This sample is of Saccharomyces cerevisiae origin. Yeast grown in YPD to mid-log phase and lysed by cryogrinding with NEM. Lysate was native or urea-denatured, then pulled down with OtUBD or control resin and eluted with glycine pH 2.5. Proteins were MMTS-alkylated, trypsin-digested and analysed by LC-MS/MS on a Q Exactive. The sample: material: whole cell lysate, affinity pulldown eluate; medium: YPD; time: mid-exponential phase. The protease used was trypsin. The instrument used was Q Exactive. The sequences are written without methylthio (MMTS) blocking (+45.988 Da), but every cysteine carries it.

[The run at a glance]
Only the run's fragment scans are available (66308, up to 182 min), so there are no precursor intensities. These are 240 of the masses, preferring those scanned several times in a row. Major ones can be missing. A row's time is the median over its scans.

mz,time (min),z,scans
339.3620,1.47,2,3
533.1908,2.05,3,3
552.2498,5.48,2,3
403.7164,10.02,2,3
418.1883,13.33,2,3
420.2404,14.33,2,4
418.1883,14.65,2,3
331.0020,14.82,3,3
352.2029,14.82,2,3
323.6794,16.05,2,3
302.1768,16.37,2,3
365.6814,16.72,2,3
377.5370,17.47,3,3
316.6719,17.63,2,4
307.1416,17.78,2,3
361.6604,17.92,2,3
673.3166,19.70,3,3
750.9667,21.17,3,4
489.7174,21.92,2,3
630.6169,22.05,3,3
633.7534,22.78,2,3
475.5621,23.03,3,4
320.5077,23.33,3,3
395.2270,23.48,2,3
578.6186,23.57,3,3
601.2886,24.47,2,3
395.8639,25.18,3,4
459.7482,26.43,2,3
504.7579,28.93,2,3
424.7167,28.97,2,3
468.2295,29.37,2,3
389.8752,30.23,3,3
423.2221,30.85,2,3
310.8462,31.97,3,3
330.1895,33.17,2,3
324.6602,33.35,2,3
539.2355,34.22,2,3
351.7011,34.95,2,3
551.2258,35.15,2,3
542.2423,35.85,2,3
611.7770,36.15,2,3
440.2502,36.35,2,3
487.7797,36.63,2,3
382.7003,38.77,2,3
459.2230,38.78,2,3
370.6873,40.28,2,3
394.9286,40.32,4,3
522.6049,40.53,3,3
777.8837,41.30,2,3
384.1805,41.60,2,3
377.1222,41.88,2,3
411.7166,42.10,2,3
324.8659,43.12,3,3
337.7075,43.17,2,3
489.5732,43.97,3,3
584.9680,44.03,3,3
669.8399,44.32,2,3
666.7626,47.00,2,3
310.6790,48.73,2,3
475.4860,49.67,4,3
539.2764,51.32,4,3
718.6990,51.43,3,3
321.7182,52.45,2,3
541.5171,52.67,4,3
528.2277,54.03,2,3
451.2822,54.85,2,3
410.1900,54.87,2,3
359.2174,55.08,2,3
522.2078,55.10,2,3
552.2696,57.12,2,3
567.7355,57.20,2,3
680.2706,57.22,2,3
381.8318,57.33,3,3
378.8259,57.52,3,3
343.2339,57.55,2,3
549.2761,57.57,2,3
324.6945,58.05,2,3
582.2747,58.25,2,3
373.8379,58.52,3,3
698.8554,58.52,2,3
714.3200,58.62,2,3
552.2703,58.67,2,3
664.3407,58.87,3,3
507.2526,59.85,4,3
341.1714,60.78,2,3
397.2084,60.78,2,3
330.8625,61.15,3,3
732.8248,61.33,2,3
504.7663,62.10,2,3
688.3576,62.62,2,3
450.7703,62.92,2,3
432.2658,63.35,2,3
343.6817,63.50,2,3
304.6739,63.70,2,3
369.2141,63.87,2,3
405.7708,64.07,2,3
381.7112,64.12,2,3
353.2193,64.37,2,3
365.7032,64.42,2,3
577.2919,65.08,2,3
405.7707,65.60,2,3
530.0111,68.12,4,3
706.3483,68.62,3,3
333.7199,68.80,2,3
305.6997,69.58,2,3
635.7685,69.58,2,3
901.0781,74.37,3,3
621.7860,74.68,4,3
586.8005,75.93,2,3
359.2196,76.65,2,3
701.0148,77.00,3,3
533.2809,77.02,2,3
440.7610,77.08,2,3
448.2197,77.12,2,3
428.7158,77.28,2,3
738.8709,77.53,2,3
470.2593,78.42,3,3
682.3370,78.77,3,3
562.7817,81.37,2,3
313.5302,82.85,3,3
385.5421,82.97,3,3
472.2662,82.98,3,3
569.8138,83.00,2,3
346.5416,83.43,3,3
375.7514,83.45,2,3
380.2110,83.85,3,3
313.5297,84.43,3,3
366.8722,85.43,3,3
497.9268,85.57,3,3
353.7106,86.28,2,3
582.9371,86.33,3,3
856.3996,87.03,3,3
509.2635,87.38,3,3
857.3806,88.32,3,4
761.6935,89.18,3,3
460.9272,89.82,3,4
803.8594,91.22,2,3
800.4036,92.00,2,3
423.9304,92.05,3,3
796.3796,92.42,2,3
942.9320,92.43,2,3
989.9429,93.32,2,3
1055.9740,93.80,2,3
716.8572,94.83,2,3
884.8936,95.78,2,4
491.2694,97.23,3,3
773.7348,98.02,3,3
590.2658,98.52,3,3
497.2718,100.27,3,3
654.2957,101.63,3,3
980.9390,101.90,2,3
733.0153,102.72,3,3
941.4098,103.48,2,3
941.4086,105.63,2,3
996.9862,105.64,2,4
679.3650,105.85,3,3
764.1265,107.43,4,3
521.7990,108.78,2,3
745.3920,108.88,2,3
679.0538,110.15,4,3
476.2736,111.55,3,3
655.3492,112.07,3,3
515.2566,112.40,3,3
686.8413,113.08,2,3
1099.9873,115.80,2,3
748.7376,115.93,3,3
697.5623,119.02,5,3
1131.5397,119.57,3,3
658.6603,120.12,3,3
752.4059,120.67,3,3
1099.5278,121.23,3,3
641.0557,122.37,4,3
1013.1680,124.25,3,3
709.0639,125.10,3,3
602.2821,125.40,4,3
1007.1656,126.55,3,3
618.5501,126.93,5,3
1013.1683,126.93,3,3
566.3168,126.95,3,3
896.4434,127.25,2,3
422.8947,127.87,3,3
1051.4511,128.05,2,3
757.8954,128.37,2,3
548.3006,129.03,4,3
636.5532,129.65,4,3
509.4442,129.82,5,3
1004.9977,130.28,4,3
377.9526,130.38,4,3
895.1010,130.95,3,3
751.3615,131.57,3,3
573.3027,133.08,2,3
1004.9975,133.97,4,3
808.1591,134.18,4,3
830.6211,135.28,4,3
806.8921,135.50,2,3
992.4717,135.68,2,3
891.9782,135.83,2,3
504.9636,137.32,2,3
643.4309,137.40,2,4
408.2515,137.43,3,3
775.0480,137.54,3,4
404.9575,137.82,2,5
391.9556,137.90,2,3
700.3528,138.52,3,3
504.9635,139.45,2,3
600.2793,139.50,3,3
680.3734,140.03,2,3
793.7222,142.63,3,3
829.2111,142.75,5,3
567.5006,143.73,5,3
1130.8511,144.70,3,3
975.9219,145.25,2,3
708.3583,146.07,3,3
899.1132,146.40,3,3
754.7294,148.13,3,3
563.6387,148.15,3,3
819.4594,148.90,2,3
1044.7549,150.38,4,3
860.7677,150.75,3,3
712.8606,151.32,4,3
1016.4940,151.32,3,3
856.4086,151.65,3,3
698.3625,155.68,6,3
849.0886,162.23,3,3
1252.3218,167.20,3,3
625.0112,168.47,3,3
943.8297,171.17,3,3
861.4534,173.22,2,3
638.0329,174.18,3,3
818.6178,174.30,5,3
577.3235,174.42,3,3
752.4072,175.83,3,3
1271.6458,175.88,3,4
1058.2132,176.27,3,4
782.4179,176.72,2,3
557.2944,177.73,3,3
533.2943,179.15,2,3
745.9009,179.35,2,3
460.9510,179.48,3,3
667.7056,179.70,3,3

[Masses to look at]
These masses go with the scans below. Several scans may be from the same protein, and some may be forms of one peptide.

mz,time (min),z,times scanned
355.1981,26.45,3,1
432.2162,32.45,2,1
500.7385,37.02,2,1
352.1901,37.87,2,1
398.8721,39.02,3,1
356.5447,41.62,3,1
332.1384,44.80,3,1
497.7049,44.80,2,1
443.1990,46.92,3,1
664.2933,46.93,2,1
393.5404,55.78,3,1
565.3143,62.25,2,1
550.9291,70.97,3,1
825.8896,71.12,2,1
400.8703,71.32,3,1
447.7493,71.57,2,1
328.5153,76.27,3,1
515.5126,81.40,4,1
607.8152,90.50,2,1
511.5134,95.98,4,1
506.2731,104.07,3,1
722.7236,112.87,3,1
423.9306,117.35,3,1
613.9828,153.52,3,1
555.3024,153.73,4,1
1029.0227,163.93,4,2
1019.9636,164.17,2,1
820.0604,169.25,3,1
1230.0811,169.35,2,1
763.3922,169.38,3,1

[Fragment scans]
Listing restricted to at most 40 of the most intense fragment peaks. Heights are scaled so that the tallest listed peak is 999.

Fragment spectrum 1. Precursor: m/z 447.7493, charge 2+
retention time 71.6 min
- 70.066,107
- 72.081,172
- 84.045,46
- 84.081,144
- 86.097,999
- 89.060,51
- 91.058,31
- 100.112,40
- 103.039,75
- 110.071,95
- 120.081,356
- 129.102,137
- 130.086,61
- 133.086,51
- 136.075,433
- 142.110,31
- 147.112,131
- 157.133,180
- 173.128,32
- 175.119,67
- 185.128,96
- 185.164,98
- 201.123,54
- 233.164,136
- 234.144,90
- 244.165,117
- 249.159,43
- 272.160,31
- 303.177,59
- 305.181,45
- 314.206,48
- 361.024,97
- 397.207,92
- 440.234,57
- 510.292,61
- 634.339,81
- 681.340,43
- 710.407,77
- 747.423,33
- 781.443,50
Ion assignments: 147.11: y1, 234.14: y2, 305.18: y3, 634.34: y6, 747.42: y7, 129.10: y1-H2O, 130.09: y1-NH3, 201.12: y4-NH3(2+), 233.16: a2, 157.13: IA-CO internal, 185.13: IA internal, 272.16: IAS internal, 84.08: immonium K-NH3, 86.10: immonium L/I, 120.08: immonium F
Putative IDs:
1) FLDTIASK (99%)

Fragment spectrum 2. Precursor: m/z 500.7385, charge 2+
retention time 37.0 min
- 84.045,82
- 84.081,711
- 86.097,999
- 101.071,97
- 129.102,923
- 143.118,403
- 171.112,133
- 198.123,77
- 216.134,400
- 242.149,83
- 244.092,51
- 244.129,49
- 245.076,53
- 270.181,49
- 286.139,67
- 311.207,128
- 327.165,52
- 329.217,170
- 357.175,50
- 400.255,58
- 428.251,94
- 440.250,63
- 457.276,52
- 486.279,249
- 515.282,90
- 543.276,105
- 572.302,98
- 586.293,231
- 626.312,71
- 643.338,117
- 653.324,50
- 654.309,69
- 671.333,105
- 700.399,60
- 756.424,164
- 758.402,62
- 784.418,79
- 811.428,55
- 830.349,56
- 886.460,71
Ion assignments: 586.29: y5, 830.35: y7, 171.11: b2, 286.14: b3, 143.12: a2, 84.05: immonium E-H2O, 86.10: immonium L/I
Putative IDs:
1) GLDEPAENR (90%)

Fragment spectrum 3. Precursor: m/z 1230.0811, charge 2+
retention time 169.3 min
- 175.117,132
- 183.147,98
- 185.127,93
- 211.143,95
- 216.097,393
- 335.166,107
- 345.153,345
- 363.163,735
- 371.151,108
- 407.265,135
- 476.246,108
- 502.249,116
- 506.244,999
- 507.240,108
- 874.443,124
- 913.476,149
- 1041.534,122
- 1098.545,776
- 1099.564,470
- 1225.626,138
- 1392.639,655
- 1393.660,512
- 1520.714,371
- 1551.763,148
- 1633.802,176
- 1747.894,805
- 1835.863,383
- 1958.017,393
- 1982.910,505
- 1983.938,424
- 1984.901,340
Ion assignments: 175.12: y1, 913.48: y7, 1041.53: y9, 1098.55: y10, 1392.64: y12, 1520.71: y13, 1633.80: y14, 1835.86: y16, 1982.91: y17, 216.10: b2, 363.16: b3, 476.25: b4, 1984.90: b17, 345.15: b3-H2O, 335.17: a3
Putative IDs:
1) NTFIFSDLQYMGGAFYETVVR with an M+1 precursor (90%)

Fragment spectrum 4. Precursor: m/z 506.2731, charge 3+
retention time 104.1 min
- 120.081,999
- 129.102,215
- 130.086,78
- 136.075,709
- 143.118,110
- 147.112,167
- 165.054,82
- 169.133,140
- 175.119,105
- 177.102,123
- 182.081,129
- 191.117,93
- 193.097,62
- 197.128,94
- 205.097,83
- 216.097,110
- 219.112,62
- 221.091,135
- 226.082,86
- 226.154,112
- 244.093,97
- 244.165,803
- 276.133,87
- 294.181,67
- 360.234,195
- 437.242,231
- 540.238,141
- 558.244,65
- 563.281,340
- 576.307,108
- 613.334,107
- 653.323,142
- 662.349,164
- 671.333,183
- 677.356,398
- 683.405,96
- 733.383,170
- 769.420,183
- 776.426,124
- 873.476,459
Ion assignments: 147.11: y1, 244.17: y2, 563.28: y5, 662.35: y6, 733.38: y7, 244.09: b2, 558.24: b5, 671.33: b6, 129.10: y1-H2O, 130.09: y1-NH3, 226.15: y2-H2O, 226.08: b2-H2O, 540.24: b5-H2O, 653.32: b6-H2O, 216.10: a2, 177.10: GF-CO internal, 205.10: GF internal, 120.08: immonium F
Putative IDs:
1) ENAKDIIAVGFDPK (99%)
Probable co-eluting peptide: YGFAGFPVTTDGKR, 3+, precursor 505.92. Ions: 175.12: y1, 221.09: b2, 360.23: y3, 576.31: y5, 677.36: y6, 776.43: y7, 873.48: y8

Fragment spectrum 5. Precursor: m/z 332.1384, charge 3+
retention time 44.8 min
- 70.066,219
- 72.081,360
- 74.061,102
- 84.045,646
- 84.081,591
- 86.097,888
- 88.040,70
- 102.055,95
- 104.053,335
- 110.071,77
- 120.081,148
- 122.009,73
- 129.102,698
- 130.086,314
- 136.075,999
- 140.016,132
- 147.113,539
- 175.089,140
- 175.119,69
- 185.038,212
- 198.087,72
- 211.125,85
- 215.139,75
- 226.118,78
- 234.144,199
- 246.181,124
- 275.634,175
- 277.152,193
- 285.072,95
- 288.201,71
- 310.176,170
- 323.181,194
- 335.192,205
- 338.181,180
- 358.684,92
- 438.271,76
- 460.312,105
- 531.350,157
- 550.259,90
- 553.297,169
Ion assignments: 147.11: y1, 74.06: y1(2+), 310.18: y2, 438.27: y3, 553.30: y4, 277.15: y4(2+), 358.68: y5(2+), 129.10: y1-H2O, 130.09: y1-NH3, 211.13: y3-NH3(2+), 102.06: a1, 84.05: immonium E-H2O, 84.08: immonium K-NH3, 88.04: immonium D, 136.08: immonium Y
Putative IDs:
1) ECYDKYK (99%)

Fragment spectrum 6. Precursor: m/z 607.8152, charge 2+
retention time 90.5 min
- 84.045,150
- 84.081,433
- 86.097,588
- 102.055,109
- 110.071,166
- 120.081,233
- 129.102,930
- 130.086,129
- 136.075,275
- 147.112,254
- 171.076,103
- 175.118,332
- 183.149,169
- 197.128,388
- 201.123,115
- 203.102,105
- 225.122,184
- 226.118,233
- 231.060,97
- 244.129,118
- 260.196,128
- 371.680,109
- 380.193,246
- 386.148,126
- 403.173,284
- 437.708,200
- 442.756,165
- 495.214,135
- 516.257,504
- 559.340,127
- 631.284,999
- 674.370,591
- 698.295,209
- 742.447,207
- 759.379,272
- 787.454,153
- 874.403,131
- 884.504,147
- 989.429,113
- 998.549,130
Ion assignments: 147.11: y1, 260.20: y2, 559.34: y5, 674.37: y6, 787.45: y7, 884.50: y8, 442.76: y8(2+), 998.55: y10, 129.10: y1-H2O, 130.09: y1-NH3, 102.06: a1, 84.05: immonium E-H2O, 84.08: immonium K-NH3, 86.10: immonium L/I
Putative IDs:
1) ESGGPLN[Deamidated]GIEIK (99%)

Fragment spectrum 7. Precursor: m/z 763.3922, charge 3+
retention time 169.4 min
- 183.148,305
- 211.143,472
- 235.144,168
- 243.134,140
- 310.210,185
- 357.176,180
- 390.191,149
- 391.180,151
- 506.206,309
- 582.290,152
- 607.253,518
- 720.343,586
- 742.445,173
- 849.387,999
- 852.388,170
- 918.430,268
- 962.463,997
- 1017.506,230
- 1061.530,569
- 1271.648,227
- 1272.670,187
Ion assignments: 391.18: y3, 506.21: y4, 607.25: y5, 720.34: y6, 849.39: y7, 962.46: y8, 1061.53: y9, 918.43: b7, 1017.51: b8, 183.15: PL-CO internal, 211.14: PL internal, 243.13: IE internal, 310.21: VPL internal, 357.18: QEV internal
Putative IDs:
1) WLQEVFDVPLVIELTDDEK (99%)

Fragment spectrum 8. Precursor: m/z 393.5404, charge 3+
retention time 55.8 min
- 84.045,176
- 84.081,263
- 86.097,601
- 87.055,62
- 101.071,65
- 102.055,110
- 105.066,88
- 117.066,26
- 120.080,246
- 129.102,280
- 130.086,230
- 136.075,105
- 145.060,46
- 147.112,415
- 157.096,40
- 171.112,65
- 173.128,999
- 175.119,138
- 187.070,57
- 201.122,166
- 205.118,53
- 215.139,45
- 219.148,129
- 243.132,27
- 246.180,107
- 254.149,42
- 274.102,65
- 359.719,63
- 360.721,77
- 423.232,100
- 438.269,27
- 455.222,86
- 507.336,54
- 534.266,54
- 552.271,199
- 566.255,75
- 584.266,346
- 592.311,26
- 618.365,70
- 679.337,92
Ion assignments: 147.11: y1, 592.31: y5, 679.34: y6, 145.06: b2, 274.10: b3, 129.10: y1-H2O, 130.09: y1-NH3, 117.07: a2, 84.05: immonium E-H2O, 84.08: immonium K-NH3, 86.10: immonium L/I, 102.06: immonium E
Putative IDs:
1) SGELLSGEMKK (99%)

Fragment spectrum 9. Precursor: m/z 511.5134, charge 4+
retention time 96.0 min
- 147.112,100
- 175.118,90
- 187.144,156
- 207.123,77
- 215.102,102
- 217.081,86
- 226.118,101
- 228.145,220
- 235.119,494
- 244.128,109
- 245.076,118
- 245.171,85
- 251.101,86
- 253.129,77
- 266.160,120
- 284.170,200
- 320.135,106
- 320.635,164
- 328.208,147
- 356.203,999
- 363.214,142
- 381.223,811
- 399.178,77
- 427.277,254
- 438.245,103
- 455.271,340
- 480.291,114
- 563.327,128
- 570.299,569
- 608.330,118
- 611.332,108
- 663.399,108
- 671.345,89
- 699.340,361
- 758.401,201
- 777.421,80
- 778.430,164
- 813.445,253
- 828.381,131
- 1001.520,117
Ion assignments: 147.11: y1, 284.17: y2, 381.22: y3, 480.29: y4, 611.33: y5, 758.40: y6, 1001.52: y8, 608.33: y10(2+), 228.15: b2, 356.20: b3, 455.27: b4, 570.30: b5, 699.34: b6, 828.38: b7, 266.16: y2-H2O, 363.21: y3-H2O, 438.25: b4-NH3, 328.21: a3, 427.28: a4, 671.35: a6, 207.12: PH-CO internal, 215.10: VD internal, 217.08: DE-CO internal, 235.12: PH internal, 244.13: DK internal, 245.08: DE internal
Putative IDs:
1) RAQVDEETLDKFMVPHK (99%)

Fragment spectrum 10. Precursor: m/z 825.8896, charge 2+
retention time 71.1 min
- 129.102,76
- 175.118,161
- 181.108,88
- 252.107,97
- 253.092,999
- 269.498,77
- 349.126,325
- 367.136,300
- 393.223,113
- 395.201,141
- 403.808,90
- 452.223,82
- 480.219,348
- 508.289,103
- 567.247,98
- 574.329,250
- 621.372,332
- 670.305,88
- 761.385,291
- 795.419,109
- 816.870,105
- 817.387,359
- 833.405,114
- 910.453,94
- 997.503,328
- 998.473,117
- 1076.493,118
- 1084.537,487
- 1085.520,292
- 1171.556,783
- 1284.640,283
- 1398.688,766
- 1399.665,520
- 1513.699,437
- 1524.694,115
Ion assignments: 175.12: y1, 395.20: y3, 508.29: y4, 621.37: y5, 910.45: y8, 997.50: y9, 1084.54: y10, 1171.56: y11, 1284.64: y12, 1398.69: y13, 1513.70: y14, 253.09: b2, 367.14: b3, 480.22: b4, 567.25: b5, 349.13: b3-H2O, 452.22: a4, 816.87: precursor-H2O(2+), 817.39: precursor-NH3(2+)
Putative IDs:
1) HDNLSSSSSDIIYGR (99%)

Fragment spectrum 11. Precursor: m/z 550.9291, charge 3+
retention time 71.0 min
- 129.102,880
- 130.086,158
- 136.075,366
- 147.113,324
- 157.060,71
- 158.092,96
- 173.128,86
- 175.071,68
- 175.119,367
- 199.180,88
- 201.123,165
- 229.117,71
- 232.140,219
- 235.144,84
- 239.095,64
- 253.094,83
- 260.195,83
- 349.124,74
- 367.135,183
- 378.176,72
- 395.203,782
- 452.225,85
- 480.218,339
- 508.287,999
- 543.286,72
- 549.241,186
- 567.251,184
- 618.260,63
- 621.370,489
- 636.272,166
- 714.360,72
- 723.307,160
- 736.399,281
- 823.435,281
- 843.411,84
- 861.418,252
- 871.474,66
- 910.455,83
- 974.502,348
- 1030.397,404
Same neutral mass as scan 10, at another charge and at about the same time. The peaks in common include scan 10's b3, b4, b5, y1, y3, y4, y5 and y8.
Ion assignments: 175.12: y1, 232.14: y2, 395.20: y3, 508.29: y4, 621.37: y5, 736.40: y6, 823.44: y7, 910.46: y8, 253.09: b2, 367.14: b3, 480.22: b4, 567.25: b5, 1030.40: b10, 158.09: y1-NH3, 378.18: y3-NH3, 349.12: b3-H2O, 549.24: b5-H2O, 636.27: b6-H2O, 723.31: b7-H2O, 452.23: a4, 157.06: SS-H2O internal, 173.13: LS-CO internal, 175.07: SS internal, 201.12: LS internal, 229.12: DI internal, 136.08: immonium Y
Putative IDs:
1) HDNLSSSSSDIIYGR (99%)

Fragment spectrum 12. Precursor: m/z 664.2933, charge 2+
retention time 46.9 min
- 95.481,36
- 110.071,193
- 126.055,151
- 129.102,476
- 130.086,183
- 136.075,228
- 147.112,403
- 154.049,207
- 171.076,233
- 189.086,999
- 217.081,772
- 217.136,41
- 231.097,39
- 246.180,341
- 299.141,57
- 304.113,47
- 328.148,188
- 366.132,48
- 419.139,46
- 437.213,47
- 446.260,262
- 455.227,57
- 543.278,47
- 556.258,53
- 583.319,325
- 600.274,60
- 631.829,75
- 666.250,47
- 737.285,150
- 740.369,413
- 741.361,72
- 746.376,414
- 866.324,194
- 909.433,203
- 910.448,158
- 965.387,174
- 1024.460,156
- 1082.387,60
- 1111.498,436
Ion assignments: 147.11: y1, 246.18: y2, 446.26: y4, 583.32: y5, 746.38: y6, 909.43: y7, 455.23: y7(2+), 1024.46: y8, 1111.50: y9, 556.26: y9(2+), 217.08: b2, 304.11: b3, 419.14: b4, 1082.39: b9, 129.10: y1-H2O, 130.09: y1-NH3, 189.09: a2, 437.21: HAEV internal, 110.07: immonium H, 136.08: immonium Y
Putative IDs:
1) SESDYYHAEVK (99%)

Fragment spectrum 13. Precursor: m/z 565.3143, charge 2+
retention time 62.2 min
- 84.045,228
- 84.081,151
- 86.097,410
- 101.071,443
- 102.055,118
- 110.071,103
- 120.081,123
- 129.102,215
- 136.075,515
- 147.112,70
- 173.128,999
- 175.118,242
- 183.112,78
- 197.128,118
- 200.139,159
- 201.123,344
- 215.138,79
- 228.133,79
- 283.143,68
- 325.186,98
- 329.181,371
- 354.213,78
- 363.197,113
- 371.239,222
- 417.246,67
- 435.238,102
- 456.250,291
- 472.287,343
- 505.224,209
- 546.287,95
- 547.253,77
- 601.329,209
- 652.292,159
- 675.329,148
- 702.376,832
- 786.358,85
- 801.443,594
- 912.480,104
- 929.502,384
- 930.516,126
Ion assignments: 175.12: y1, 371.24: y3, 472.29: y4, 601.33: y5, 702.38: y6, 801.44: y7, 929.50: y8, 201.12: b2, 329.18: b3, 354.21: y3-NH3, 912.48: y8-NH3, 456.25: y8-H2O(2+), 183.11: b2-H2O, 173.13: a2, 197.13: PV internal, 200.14: QV-CO internal, 228.13: QV internal, 84.05: immonium E-H2O, 86.10: immonium L/I, 101.07: immonium Q, 102.06: immonium E
Putative IDs:
1) SIQVTETPVR (99%)

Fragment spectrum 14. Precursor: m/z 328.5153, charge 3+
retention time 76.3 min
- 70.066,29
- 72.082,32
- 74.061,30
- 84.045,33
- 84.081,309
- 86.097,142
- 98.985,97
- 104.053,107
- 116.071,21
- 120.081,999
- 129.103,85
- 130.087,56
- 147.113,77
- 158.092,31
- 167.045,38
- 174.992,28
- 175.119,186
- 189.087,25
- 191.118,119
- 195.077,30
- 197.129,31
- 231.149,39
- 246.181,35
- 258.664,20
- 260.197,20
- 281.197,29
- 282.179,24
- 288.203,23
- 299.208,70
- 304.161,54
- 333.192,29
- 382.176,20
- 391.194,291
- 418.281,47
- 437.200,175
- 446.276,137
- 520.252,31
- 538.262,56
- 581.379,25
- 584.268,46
Ion assignments: 175.12: y1, 304.16: y2, 391.19: y3, 538.26: y4, 299.21: b3, 446.28: b4, 158.09: y1-NH3, 520.25: y4-H2O, 281.20: b3-H2O, 282.18: b3-NH3, 418.28: a4, 382.18: FFS internal, 84.05: immonium E-H2O, 84.08: immonium K-NH3, 86.10: immonium L/I, 120.08: immonium F
Putative IDs:
1) KGLFFSER (99%)

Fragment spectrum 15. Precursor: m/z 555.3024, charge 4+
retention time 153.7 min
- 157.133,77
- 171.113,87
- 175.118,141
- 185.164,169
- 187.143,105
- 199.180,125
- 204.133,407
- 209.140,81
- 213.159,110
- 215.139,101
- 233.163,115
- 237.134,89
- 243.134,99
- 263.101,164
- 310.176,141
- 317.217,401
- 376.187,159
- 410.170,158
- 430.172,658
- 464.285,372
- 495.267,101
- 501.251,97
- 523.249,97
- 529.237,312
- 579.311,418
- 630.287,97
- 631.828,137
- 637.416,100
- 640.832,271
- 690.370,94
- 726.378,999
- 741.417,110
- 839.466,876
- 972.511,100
Ion assignments: 204.13: y2, 317.22: y3, 464.29: y4, 579.31: y5, 726.38: y6, 839.47: y7, 430.17: b3, 529.24: b4, 630.29: b5, 640.83: b11(2+), 690.37: b12(2+), 631.83: b11-H2O(2+), 171.11: LG internal, 185.16: VI-CO internal, 187.14: TL-CO internal, 209.14: HV-CO internal, 213.16: VI internal, 215.14: TL internal, 237.13: HV internal, 263.10: FD internal, 376.19: IFD internal, 410.17: FDF internal
Putative IDs:
1) YEHVTLKPPNTVIFDFLGK (99%)

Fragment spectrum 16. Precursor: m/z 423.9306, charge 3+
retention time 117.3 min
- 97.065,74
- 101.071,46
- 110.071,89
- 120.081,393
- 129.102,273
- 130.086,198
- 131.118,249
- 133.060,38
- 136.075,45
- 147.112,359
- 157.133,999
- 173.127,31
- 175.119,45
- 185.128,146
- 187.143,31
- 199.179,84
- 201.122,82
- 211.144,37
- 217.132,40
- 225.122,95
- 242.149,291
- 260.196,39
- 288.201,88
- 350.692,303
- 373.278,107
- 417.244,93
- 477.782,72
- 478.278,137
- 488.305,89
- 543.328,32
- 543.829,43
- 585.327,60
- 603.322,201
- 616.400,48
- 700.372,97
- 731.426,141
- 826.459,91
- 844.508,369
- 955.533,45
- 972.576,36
Ion assignments: 147.11: y1, 260.20: y2, 373.28: y3, 187.14: y3(2+), 488.31: y4, 616.40: y5, 731.43: y6, 844.51: y7, 972.58: y8, 543.33: y9(2+), 185.13: b2, 129.10: y1-H2O, 130.09: y1-NH3, 955.53: y8-NH3, 477.78: y8-H2O(2+), 478.28: y8-NH3(2+), 157.13: a2, 242.15: LQ internal, 101.07: immonium Q, 543.83: y9(2+) isotope
Putative IDs:
1) AILQLDKDLLK (99%)

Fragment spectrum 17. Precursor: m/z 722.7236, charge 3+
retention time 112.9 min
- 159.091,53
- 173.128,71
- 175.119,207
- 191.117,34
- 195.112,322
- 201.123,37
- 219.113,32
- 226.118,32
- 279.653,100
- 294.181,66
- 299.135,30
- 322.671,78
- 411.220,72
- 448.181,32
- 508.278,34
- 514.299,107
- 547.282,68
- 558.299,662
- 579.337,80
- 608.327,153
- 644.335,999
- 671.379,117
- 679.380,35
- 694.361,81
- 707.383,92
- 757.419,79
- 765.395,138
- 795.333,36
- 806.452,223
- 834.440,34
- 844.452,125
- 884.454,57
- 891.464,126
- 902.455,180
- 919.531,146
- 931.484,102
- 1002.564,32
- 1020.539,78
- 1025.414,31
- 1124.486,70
Ion assignments: 175.12: y1, 547.28: y5, 644.34: y6, 322.67: y6(2+), 757.42: y7, 844.45: y8, 931.48: y9, 707.38: b7, 806.45: b8, 919.53: b9, 1002.56: b10-H2O, 173.13: SI-CO internal, 201.12: SI internal
Putative IDs:
1) ATLAHNVVLTGGTSSIPGLSDR (90%)

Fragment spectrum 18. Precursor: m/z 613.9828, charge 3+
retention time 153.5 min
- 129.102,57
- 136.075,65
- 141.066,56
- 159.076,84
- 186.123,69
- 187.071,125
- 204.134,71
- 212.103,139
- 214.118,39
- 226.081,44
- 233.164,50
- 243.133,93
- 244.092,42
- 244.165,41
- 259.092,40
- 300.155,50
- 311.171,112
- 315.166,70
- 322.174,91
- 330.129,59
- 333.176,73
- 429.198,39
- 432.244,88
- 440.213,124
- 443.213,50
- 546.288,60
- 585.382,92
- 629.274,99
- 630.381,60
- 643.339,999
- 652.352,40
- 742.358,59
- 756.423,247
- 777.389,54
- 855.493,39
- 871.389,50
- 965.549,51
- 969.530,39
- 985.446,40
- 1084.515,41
Ion assignments: 204.13: y2, 333.18: y3, 432.24: y4, 546.29: y5, 643.34: y6, 322.17: y6(2+), 756.42: y7, 855.49: y8, 969.53: y9, 187.07: b2, 300.16: b3, 429.20: b4, 629.27: b6, 742.36: b7, 985.45: b9, 1084.52: b10, 129.10: y1-H2O, 186.12: y2-H2O, 315.17: y3-H2O, 159.08: a2, 212.10: PN internal, 214.12: NV internal, 226.08: EN-H2O internal, 243.13: EI internal, 244.09: EN internal, 259.09: EE internal, 311.17: PNV internal, 330.13: EEA internal, 440.21: PNVE internal, 443.21: IEEA internal
Putative IDs:
1) GEIEEAIENVLPNVEGK (99%)

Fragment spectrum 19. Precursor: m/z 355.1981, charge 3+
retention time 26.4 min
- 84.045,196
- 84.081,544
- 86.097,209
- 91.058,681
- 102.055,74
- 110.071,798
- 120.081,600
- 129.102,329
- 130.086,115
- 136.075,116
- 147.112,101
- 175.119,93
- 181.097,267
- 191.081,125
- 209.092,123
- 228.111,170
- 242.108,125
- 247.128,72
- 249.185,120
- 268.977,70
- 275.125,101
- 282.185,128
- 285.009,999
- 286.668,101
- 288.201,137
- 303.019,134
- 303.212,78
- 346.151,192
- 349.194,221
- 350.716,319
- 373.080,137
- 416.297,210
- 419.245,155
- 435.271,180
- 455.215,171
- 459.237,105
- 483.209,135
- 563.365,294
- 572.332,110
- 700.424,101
Ion assignments: 147.11: y1, 303.21: y2, 416.30: y3, 563.37: y4, 282.19: y4(2+), 700.42: y5, 350.72: y5(2+), 419.25: y6(2+), 459.24: b7(2+), 129.10: y1-H2O, 130.09: y1-NH3, 209.09: b2-H2O, 346.15: b3-H2O, 483.21: b4-H2O, 242.11: b4-H2O(2+), 102.06: a1, 349.19: precursor-H2O(3+), 247.13: HH-CO internal, 275.13: HH internal, 84.05: immonium E-H2O, 84.08: immonium K-NH3, 86.10: immonium L/I, 110.07: immonium H, 120.08: immonium F
Putative IDs:
1) EPHHFLRK (99%)

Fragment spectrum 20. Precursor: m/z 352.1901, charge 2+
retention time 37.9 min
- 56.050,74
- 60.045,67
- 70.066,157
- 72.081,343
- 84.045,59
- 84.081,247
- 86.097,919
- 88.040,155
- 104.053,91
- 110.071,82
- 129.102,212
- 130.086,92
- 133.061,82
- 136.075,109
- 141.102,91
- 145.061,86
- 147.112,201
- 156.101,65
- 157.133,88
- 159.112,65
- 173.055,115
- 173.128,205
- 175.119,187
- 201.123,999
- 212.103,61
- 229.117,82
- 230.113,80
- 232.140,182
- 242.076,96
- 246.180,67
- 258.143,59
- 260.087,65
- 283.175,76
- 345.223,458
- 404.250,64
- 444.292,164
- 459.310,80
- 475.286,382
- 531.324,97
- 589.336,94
Ion assignments: 175.12: y1, 232.14: y2, 345.22: y3, 444.29: y4, 531.32: y5, 173.06: b2, 260.09: b3, 242.08: b3-H2O, 88.04: a1, 145.06: a2, 60.05: immonium S, 72.08: immonium V, 86.10: immonium L/I
Putative IDs:
1) DGSVLGR (99%)

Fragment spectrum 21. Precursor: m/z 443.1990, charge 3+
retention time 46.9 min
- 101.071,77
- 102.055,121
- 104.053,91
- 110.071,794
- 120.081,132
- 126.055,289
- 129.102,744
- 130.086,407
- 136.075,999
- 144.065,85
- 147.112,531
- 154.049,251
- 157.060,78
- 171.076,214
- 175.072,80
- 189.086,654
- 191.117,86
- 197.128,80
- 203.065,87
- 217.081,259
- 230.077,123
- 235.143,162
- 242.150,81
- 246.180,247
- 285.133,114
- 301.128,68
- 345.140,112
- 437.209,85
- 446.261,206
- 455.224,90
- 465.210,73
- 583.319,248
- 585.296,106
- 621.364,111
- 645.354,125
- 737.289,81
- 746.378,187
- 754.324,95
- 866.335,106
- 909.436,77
Same neutral mass as scan 12, in a different charge state and at about the same time. Shared peaks include that scan's b2, y1, y2, y4, y5, y6, y7 and y7(2+).
Ion assignments: 147.11: y1, 246.18: y2, 446.26: y4, 583.32: y5, 746.38: y6, 909.44: y7, 455.22: y7(2+), 217.08: b2, 129.10: y1-H2O, 130.09: y1-NH3, 189.09: a2, 175.07: SD-CO internal, 203.07: SD internal, 301.13: YH internal, 437.21: HAEV internal, 102.06: immonium E, 110.07: immonium H, 136.08: immonium Y
Putative IDs:
1) SESDYYHAEVK (99%)

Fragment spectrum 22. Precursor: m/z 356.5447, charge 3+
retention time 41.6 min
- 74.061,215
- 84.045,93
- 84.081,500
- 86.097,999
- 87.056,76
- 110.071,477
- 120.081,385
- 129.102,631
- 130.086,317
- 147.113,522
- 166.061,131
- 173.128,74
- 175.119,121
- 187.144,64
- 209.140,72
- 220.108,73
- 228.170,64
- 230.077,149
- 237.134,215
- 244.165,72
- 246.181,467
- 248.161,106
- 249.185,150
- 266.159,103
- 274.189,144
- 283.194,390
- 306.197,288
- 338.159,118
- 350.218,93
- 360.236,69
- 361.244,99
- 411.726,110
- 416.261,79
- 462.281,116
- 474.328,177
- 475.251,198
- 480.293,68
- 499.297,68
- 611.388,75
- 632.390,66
Ion assignments: 147.11: y1, 74.06: y1(2+), 246.18: y2, 475.25: y4, 266.16: b2, 480.29: b4, 411.73: b7(2+), 129.10: y1-H2O, 130.09: y1-NH3, 228.17: y2-H2O, 462.28: b4-H2O, 230.08: ND internal, 84.08: immonium K-NH3, 86.10: immonium L/I, 87.06: immonium N, 110.07: immonium H
Putative IDs:
1) HKLTINDVK (99%)

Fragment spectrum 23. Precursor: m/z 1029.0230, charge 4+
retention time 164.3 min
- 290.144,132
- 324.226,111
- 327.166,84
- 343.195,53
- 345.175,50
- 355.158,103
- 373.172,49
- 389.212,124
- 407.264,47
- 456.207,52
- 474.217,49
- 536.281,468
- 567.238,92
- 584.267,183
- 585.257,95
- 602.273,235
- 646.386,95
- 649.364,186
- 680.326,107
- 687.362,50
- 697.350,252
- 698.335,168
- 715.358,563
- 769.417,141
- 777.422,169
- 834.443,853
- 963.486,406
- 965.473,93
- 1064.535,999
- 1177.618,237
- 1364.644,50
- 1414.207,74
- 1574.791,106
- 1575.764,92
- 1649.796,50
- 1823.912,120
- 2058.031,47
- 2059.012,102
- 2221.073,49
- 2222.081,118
Ion assignments: no ion series assigned
Putative IDs: no reliable match

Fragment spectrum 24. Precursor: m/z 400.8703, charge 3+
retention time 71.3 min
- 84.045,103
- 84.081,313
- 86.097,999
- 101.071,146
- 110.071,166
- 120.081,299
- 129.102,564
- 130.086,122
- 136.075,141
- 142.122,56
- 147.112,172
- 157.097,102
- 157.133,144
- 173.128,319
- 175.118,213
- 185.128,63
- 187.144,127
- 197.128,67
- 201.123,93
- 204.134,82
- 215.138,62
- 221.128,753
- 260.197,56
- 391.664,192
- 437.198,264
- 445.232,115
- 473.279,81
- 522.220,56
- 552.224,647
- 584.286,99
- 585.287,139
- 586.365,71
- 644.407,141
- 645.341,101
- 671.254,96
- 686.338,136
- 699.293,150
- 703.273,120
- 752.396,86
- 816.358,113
Ion assignments: 175.12: y1, 703.27: y5, 816.36: y6, 201.12: b2, 173.13: a2, 84.05: immonium Q-NH3, 86.10: immonium L/I, 101.07: immonium Q, 110.07: immonium H
Putative IDs:
1) TVAILCNHQR (90%)

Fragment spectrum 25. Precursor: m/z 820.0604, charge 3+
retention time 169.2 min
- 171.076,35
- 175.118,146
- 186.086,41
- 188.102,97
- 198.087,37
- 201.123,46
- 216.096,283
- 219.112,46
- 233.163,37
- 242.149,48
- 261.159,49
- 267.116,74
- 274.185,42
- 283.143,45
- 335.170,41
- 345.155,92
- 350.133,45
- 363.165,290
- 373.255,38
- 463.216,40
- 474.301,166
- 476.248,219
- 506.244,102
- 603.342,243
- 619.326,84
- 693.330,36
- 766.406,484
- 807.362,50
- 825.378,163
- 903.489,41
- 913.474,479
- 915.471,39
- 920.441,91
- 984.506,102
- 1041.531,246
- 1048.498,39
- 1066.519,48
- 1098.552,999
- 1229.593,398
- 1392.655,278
Ion assignments: 175.12: y1, 274.19: y2, 373.26: y3, 474.30: y4, 603.34: y5, 766.41: y6, 913.47: y7, 984.51: y8, 1041.53: y9, 1098.55: y10, 1392.66: y12, 1048.50: y18(2+), 216.10: b2, 363.17: b3, 476.25: b4, 825.38: b7, 1066.52: b9, 198.09: b2-H2O, 345.16: b3-H2O, 807.36: b7-H2O, 920.44: b8-H2O, 188.10: a2, 335.17: a3, 1229.59: precursor(2+), 186.09: GGA internal, 201.12: TV internal, 219.11: AF internal, 233.16: FI-CO internal, 242.15: LQ internal, 261.16: FI internal, 350.13: FSD internal, 463.22: IFSD internal
Putative IDs:
1) NTFIFSDLQYMGGAFYETVVR (99%)

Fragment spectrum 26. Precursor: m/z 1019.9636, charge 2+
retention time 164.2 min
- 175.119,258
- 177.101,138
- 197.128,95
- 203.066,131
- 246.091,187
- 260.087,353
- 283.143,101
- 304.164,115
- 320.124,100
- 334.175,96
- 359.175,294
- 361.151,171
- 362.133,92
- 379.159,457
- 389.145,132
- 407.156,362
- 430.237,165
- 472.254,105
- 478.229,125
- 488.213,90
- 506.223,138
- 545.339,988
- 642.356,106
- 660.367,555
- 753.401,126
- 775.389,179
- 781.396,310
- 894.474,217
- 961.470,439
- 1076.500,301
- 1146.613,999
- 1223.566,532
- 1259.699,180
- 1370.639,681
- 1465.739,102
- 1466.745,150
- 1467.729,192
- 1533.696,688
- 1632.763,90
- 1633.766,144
Ion assignments: 175.12: y1, 545.34: y5, 660.37: y6, 775.39: y7, 961.47: y8, 1076.50: y9, 1223.57: y10, 1370.64: y11, 1533.70: y12, 1632.76: y13, 203.07: b2, 260.09: b3, 407.16: b4, 506.22: b5, 642.36: y6-H2O, 389.15: b4-H2O, 488.21: b5-H2O, 379.16: a4, 478.23: a5, 304.16: GFV internal, 320.12: DGF internal, 1633.77: y13 isotope
Putative IDs:
1) SDGFVYFFDWDN[Deamidated]GTLVR (99%)

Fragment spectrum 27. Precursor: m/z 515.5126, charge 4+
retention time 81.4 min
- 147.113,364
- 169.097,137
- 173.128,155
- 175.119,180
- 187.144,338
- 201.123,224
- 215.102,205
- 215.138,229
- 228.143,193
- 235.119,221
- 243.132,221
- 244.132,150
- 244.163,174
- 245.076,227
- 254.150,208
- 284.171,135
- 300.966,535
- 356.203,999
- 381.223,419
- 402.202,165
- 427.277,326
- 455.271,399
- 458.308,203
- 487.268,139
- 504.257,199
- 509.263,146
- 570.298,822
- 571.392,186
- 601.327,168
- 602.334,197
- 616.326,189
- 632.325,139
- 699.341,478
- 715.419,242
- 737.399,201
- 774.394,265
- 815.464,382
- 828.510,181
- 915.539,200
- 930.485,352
Against scan 9, the neutral mass is about 16.00 Da heavier. Shared peaks include scan 9's b2, b3, b4, b5, b6, y1, y2 and y3. Moved by the same mass, divided by the ion's charge: scan 9's y6 to 774.39, y10(2+) to 616.33.
Ion assignments: 147.11: y1, 284.17: y2, 381.22: y3, 774.39: y6, 509.26: y8(2+), 616.33: y10(2+), 228.14: b2, 356.20: b3, 455.27: b4, 570.30: b5, 699.34: b6, 427.28: a4, 187.14: TL-CO internal, 215.10: VD internal, 215.14: TL internal, 235.12: PH internal, 245.08: DE internal
Putative IDs:
1) RAQVDEETLDKFM[Oxidation]VPHK (99%)

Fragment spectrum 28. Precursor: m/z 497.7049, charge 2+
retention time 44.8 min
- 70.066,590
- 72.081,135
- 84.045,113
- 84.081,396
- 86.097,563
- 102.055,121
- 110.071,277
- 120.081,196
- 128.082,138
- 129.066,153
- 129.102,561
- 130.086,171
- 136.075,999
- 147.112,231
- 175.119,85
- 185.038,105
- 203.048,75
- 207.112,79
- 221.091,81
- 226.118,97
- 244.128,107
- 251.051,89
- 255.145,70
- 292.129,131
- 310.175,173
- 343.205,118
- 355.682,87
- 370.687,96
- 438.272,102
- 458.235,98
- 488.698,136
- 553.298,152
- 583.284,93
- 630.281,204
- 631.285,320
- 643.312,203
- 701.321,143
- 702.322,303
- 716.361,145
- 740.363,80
The same neutral mass as scan 5, in a different charge state and at about the same time. The peaks in common include that scan's y1, y2, y3 and y4.
Ion assignments: 147.11: y1, 310.18: y2, 438.27: y3, 553.30: y4, 716.36: y5, 129.10: y1-H2O, 130.09: y1-NH3, 102.06: a1, 251.05: a2, 488.70: precursor-H2O(2+), 84.05: immonium E-H2O, 84.08: immonium K-NH3, 136.08: immonium Y
Putative IDs:
1) ECYDKYK (99%)

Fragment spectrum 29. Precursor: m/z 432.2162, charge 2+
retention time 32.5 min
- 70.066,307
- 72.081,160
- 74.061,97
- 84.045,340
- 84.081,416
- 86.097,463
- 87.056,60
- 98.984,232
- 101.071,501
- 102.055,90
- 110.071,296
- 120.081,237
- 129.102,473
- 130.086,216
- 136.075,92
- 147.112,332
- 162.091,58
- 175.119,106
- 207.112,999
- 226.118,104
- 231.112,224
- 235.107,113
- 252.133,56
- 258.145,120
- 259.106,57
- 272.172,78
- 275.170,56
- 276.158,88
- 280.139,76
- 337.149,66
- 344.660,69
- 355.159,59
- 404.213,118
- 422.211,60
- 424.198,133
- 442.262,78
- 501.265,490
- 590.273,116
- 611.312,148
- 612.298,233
Ion assignments: 147.11: y1, 276.16: y2, 404.21: y3, 501.27: y4, 235.11: b2, 129.10: y1-H2O, 130.09: y1-NH3, 258.15: y2-H2O, 611.31: y5-H2O, 612.30: y5-NH3, 207.11: a2, 226.12: QP internal, 337.15: PQE-H2O internal, 355.16: PQE internal, 70.07: immonium P, 84.05: immonium E-H2O, 84.08: immonium K-NH3, 101.07: immonium Q, 102.06: immonium E, 120.08: immonium F
Putative IDs:
1) SFQPQEK (99%)

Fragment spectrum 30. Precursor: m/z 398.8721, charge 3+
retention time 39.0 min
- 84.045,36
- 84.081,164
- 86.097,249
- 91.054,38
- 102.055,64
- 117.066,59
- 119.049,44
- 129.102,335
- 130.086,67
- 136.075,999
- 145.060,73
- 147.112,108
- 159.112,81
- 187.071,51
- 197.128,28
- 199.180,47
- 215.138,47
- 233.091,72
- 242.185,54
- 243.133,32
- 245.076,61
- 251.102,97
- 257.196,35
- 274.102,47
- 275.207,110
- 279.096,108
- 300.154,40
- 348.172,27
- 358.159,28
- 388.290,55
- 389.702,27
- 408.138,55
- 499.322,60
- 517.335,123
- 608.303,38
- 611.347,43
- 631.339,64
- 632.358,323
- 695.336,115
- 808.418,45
Relative to scan 8, the neutral mass is about 16.00 Da heavier. Recurring here: scan 8's b2, b3 and y1. Moved by the same mass: that scan's y5 to 608.30, y6 to 695.34.
Ion assignments: 147.11: y1, 275.21: y2, 608.30: y5, 695.34: y6, 348.17: y6(2+), 808.42: y7, 145.06: b2, 274.10: b3, 129.10: y1-H2O, 130.09: y1-NH3, 257.20: y2-H2O, 631.34: y6-CH4SO, 117.07: a2, 300.15: GEL internal, 84.05: immonium E-H2O, 84.08: immonium K-NH3, 86.10: immonium L/I, 102.06: immonium E
Putative IDs:
1) SGELLSGEM[Oxidation]KK (99%)

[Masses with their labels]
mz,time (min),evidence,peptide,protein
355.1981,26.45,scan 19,EPHHFLRK,WRS1
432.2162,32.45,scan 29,SFQPQEK,SWD2
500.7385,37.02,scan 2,GLDEPAENR,CCC1
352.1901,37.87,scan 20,DGSVLGR,FCY1
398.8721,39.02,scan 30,SGELLSGEM[Oxidation]KK,WRS1
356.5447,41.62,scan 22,HKLTINDVK,WRS1
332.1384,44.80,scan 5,ECYDKYK,WRS1
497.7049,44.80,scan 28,ECYDKYK,WRS1
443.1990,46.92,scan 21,SESDYYHAEVK,CCC1
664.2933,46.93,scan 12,SESDYYHAEVK,CCC1
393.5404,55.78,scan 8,SGELLSGEMKK,WRS1
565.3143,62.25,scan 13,SIQVTETPVR,SEC27
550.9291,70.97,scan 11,HDNLSSSSSDIIYGR,CCC1
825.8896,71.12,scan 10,HDNLSSSSSDIIYGR,CCC1
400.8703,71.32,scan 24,TVAILCNHQR,TOP1
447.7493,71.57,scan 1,FLDTIASK,SWD2
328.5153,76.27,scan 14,KGLFFSER,WRS1
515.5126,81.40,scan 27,RAQVDEETLDKFM[Oxidation]VPHK,WRS1
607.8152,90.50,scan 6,ESGGPLN[Deamidated]GIEIK,TOP1
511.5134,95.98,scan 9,RAQVDEETLDKFMVPHK,WRS1
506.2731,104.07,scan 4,ENAKDIIAVGFDPK,WRS1
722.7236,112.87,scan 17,ATLAHNVVLTGGTSSIPGLSDR,ARP4
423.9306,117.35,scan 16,AILQLDKDLLK,TOP1
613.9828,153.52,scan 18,GEIEEAIENVLPNVEGK,SEC27
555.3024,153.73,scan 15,YEHVTLKPPNTVIFDFLGK,TOP1
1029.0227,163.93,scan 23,unassigned,-
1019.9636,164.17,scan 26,SDGFVYFFDWDN[Deamidated]GTLVR,SEC27
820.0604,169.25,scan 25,NTFIFSDLQYMGGAFYETVVR,WRS1
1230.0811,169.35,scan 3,NTFIFSDLQYMGGAFYETVVR with an M+1 precursor,WRS1
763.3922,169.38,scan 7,WLQEVFDVPLVIELTDDEK,WRS1

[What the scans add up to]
- Scans 1 and 29: 2 peptides of COMPASS component SWD2 (SWD2, P36104). These scans cover residues 19-25 and 61-68 of its 329 residues.
- Scans 2, 10, 11, 12 and 21: 3 peptides of Protein CCC1 (CCC1, P47818). These scans cover residues 45-59, 156-166 and 223-231 of its 322 residues.
- Scans 3, 4, 5, 7, 8, 9, 14, 19, 22, 25, 27, 28 and 30: 9 peptides of Tryptophan--tRNA ligase, cytoplasmic (WRS1, Q12109). These scans cover residues 74-88, 129-147, 152-160, 165-199, 361-378 and 395-411 of its 432 residues.
- Scans 6, 15, 16 and 24: 4 peptides of DNA topoisomerase 1 (TOP1, P04786). These scans cover residues 216-227, 440-458, 551-560 and 590-600 of its 769 residues.
- Scans 13, 18 and 26: 3 peptides of Coatomer subunit beta' (SEC27, P41811). These scans cover residues 50-59, 449-465 and 613-629 of its 889 residues.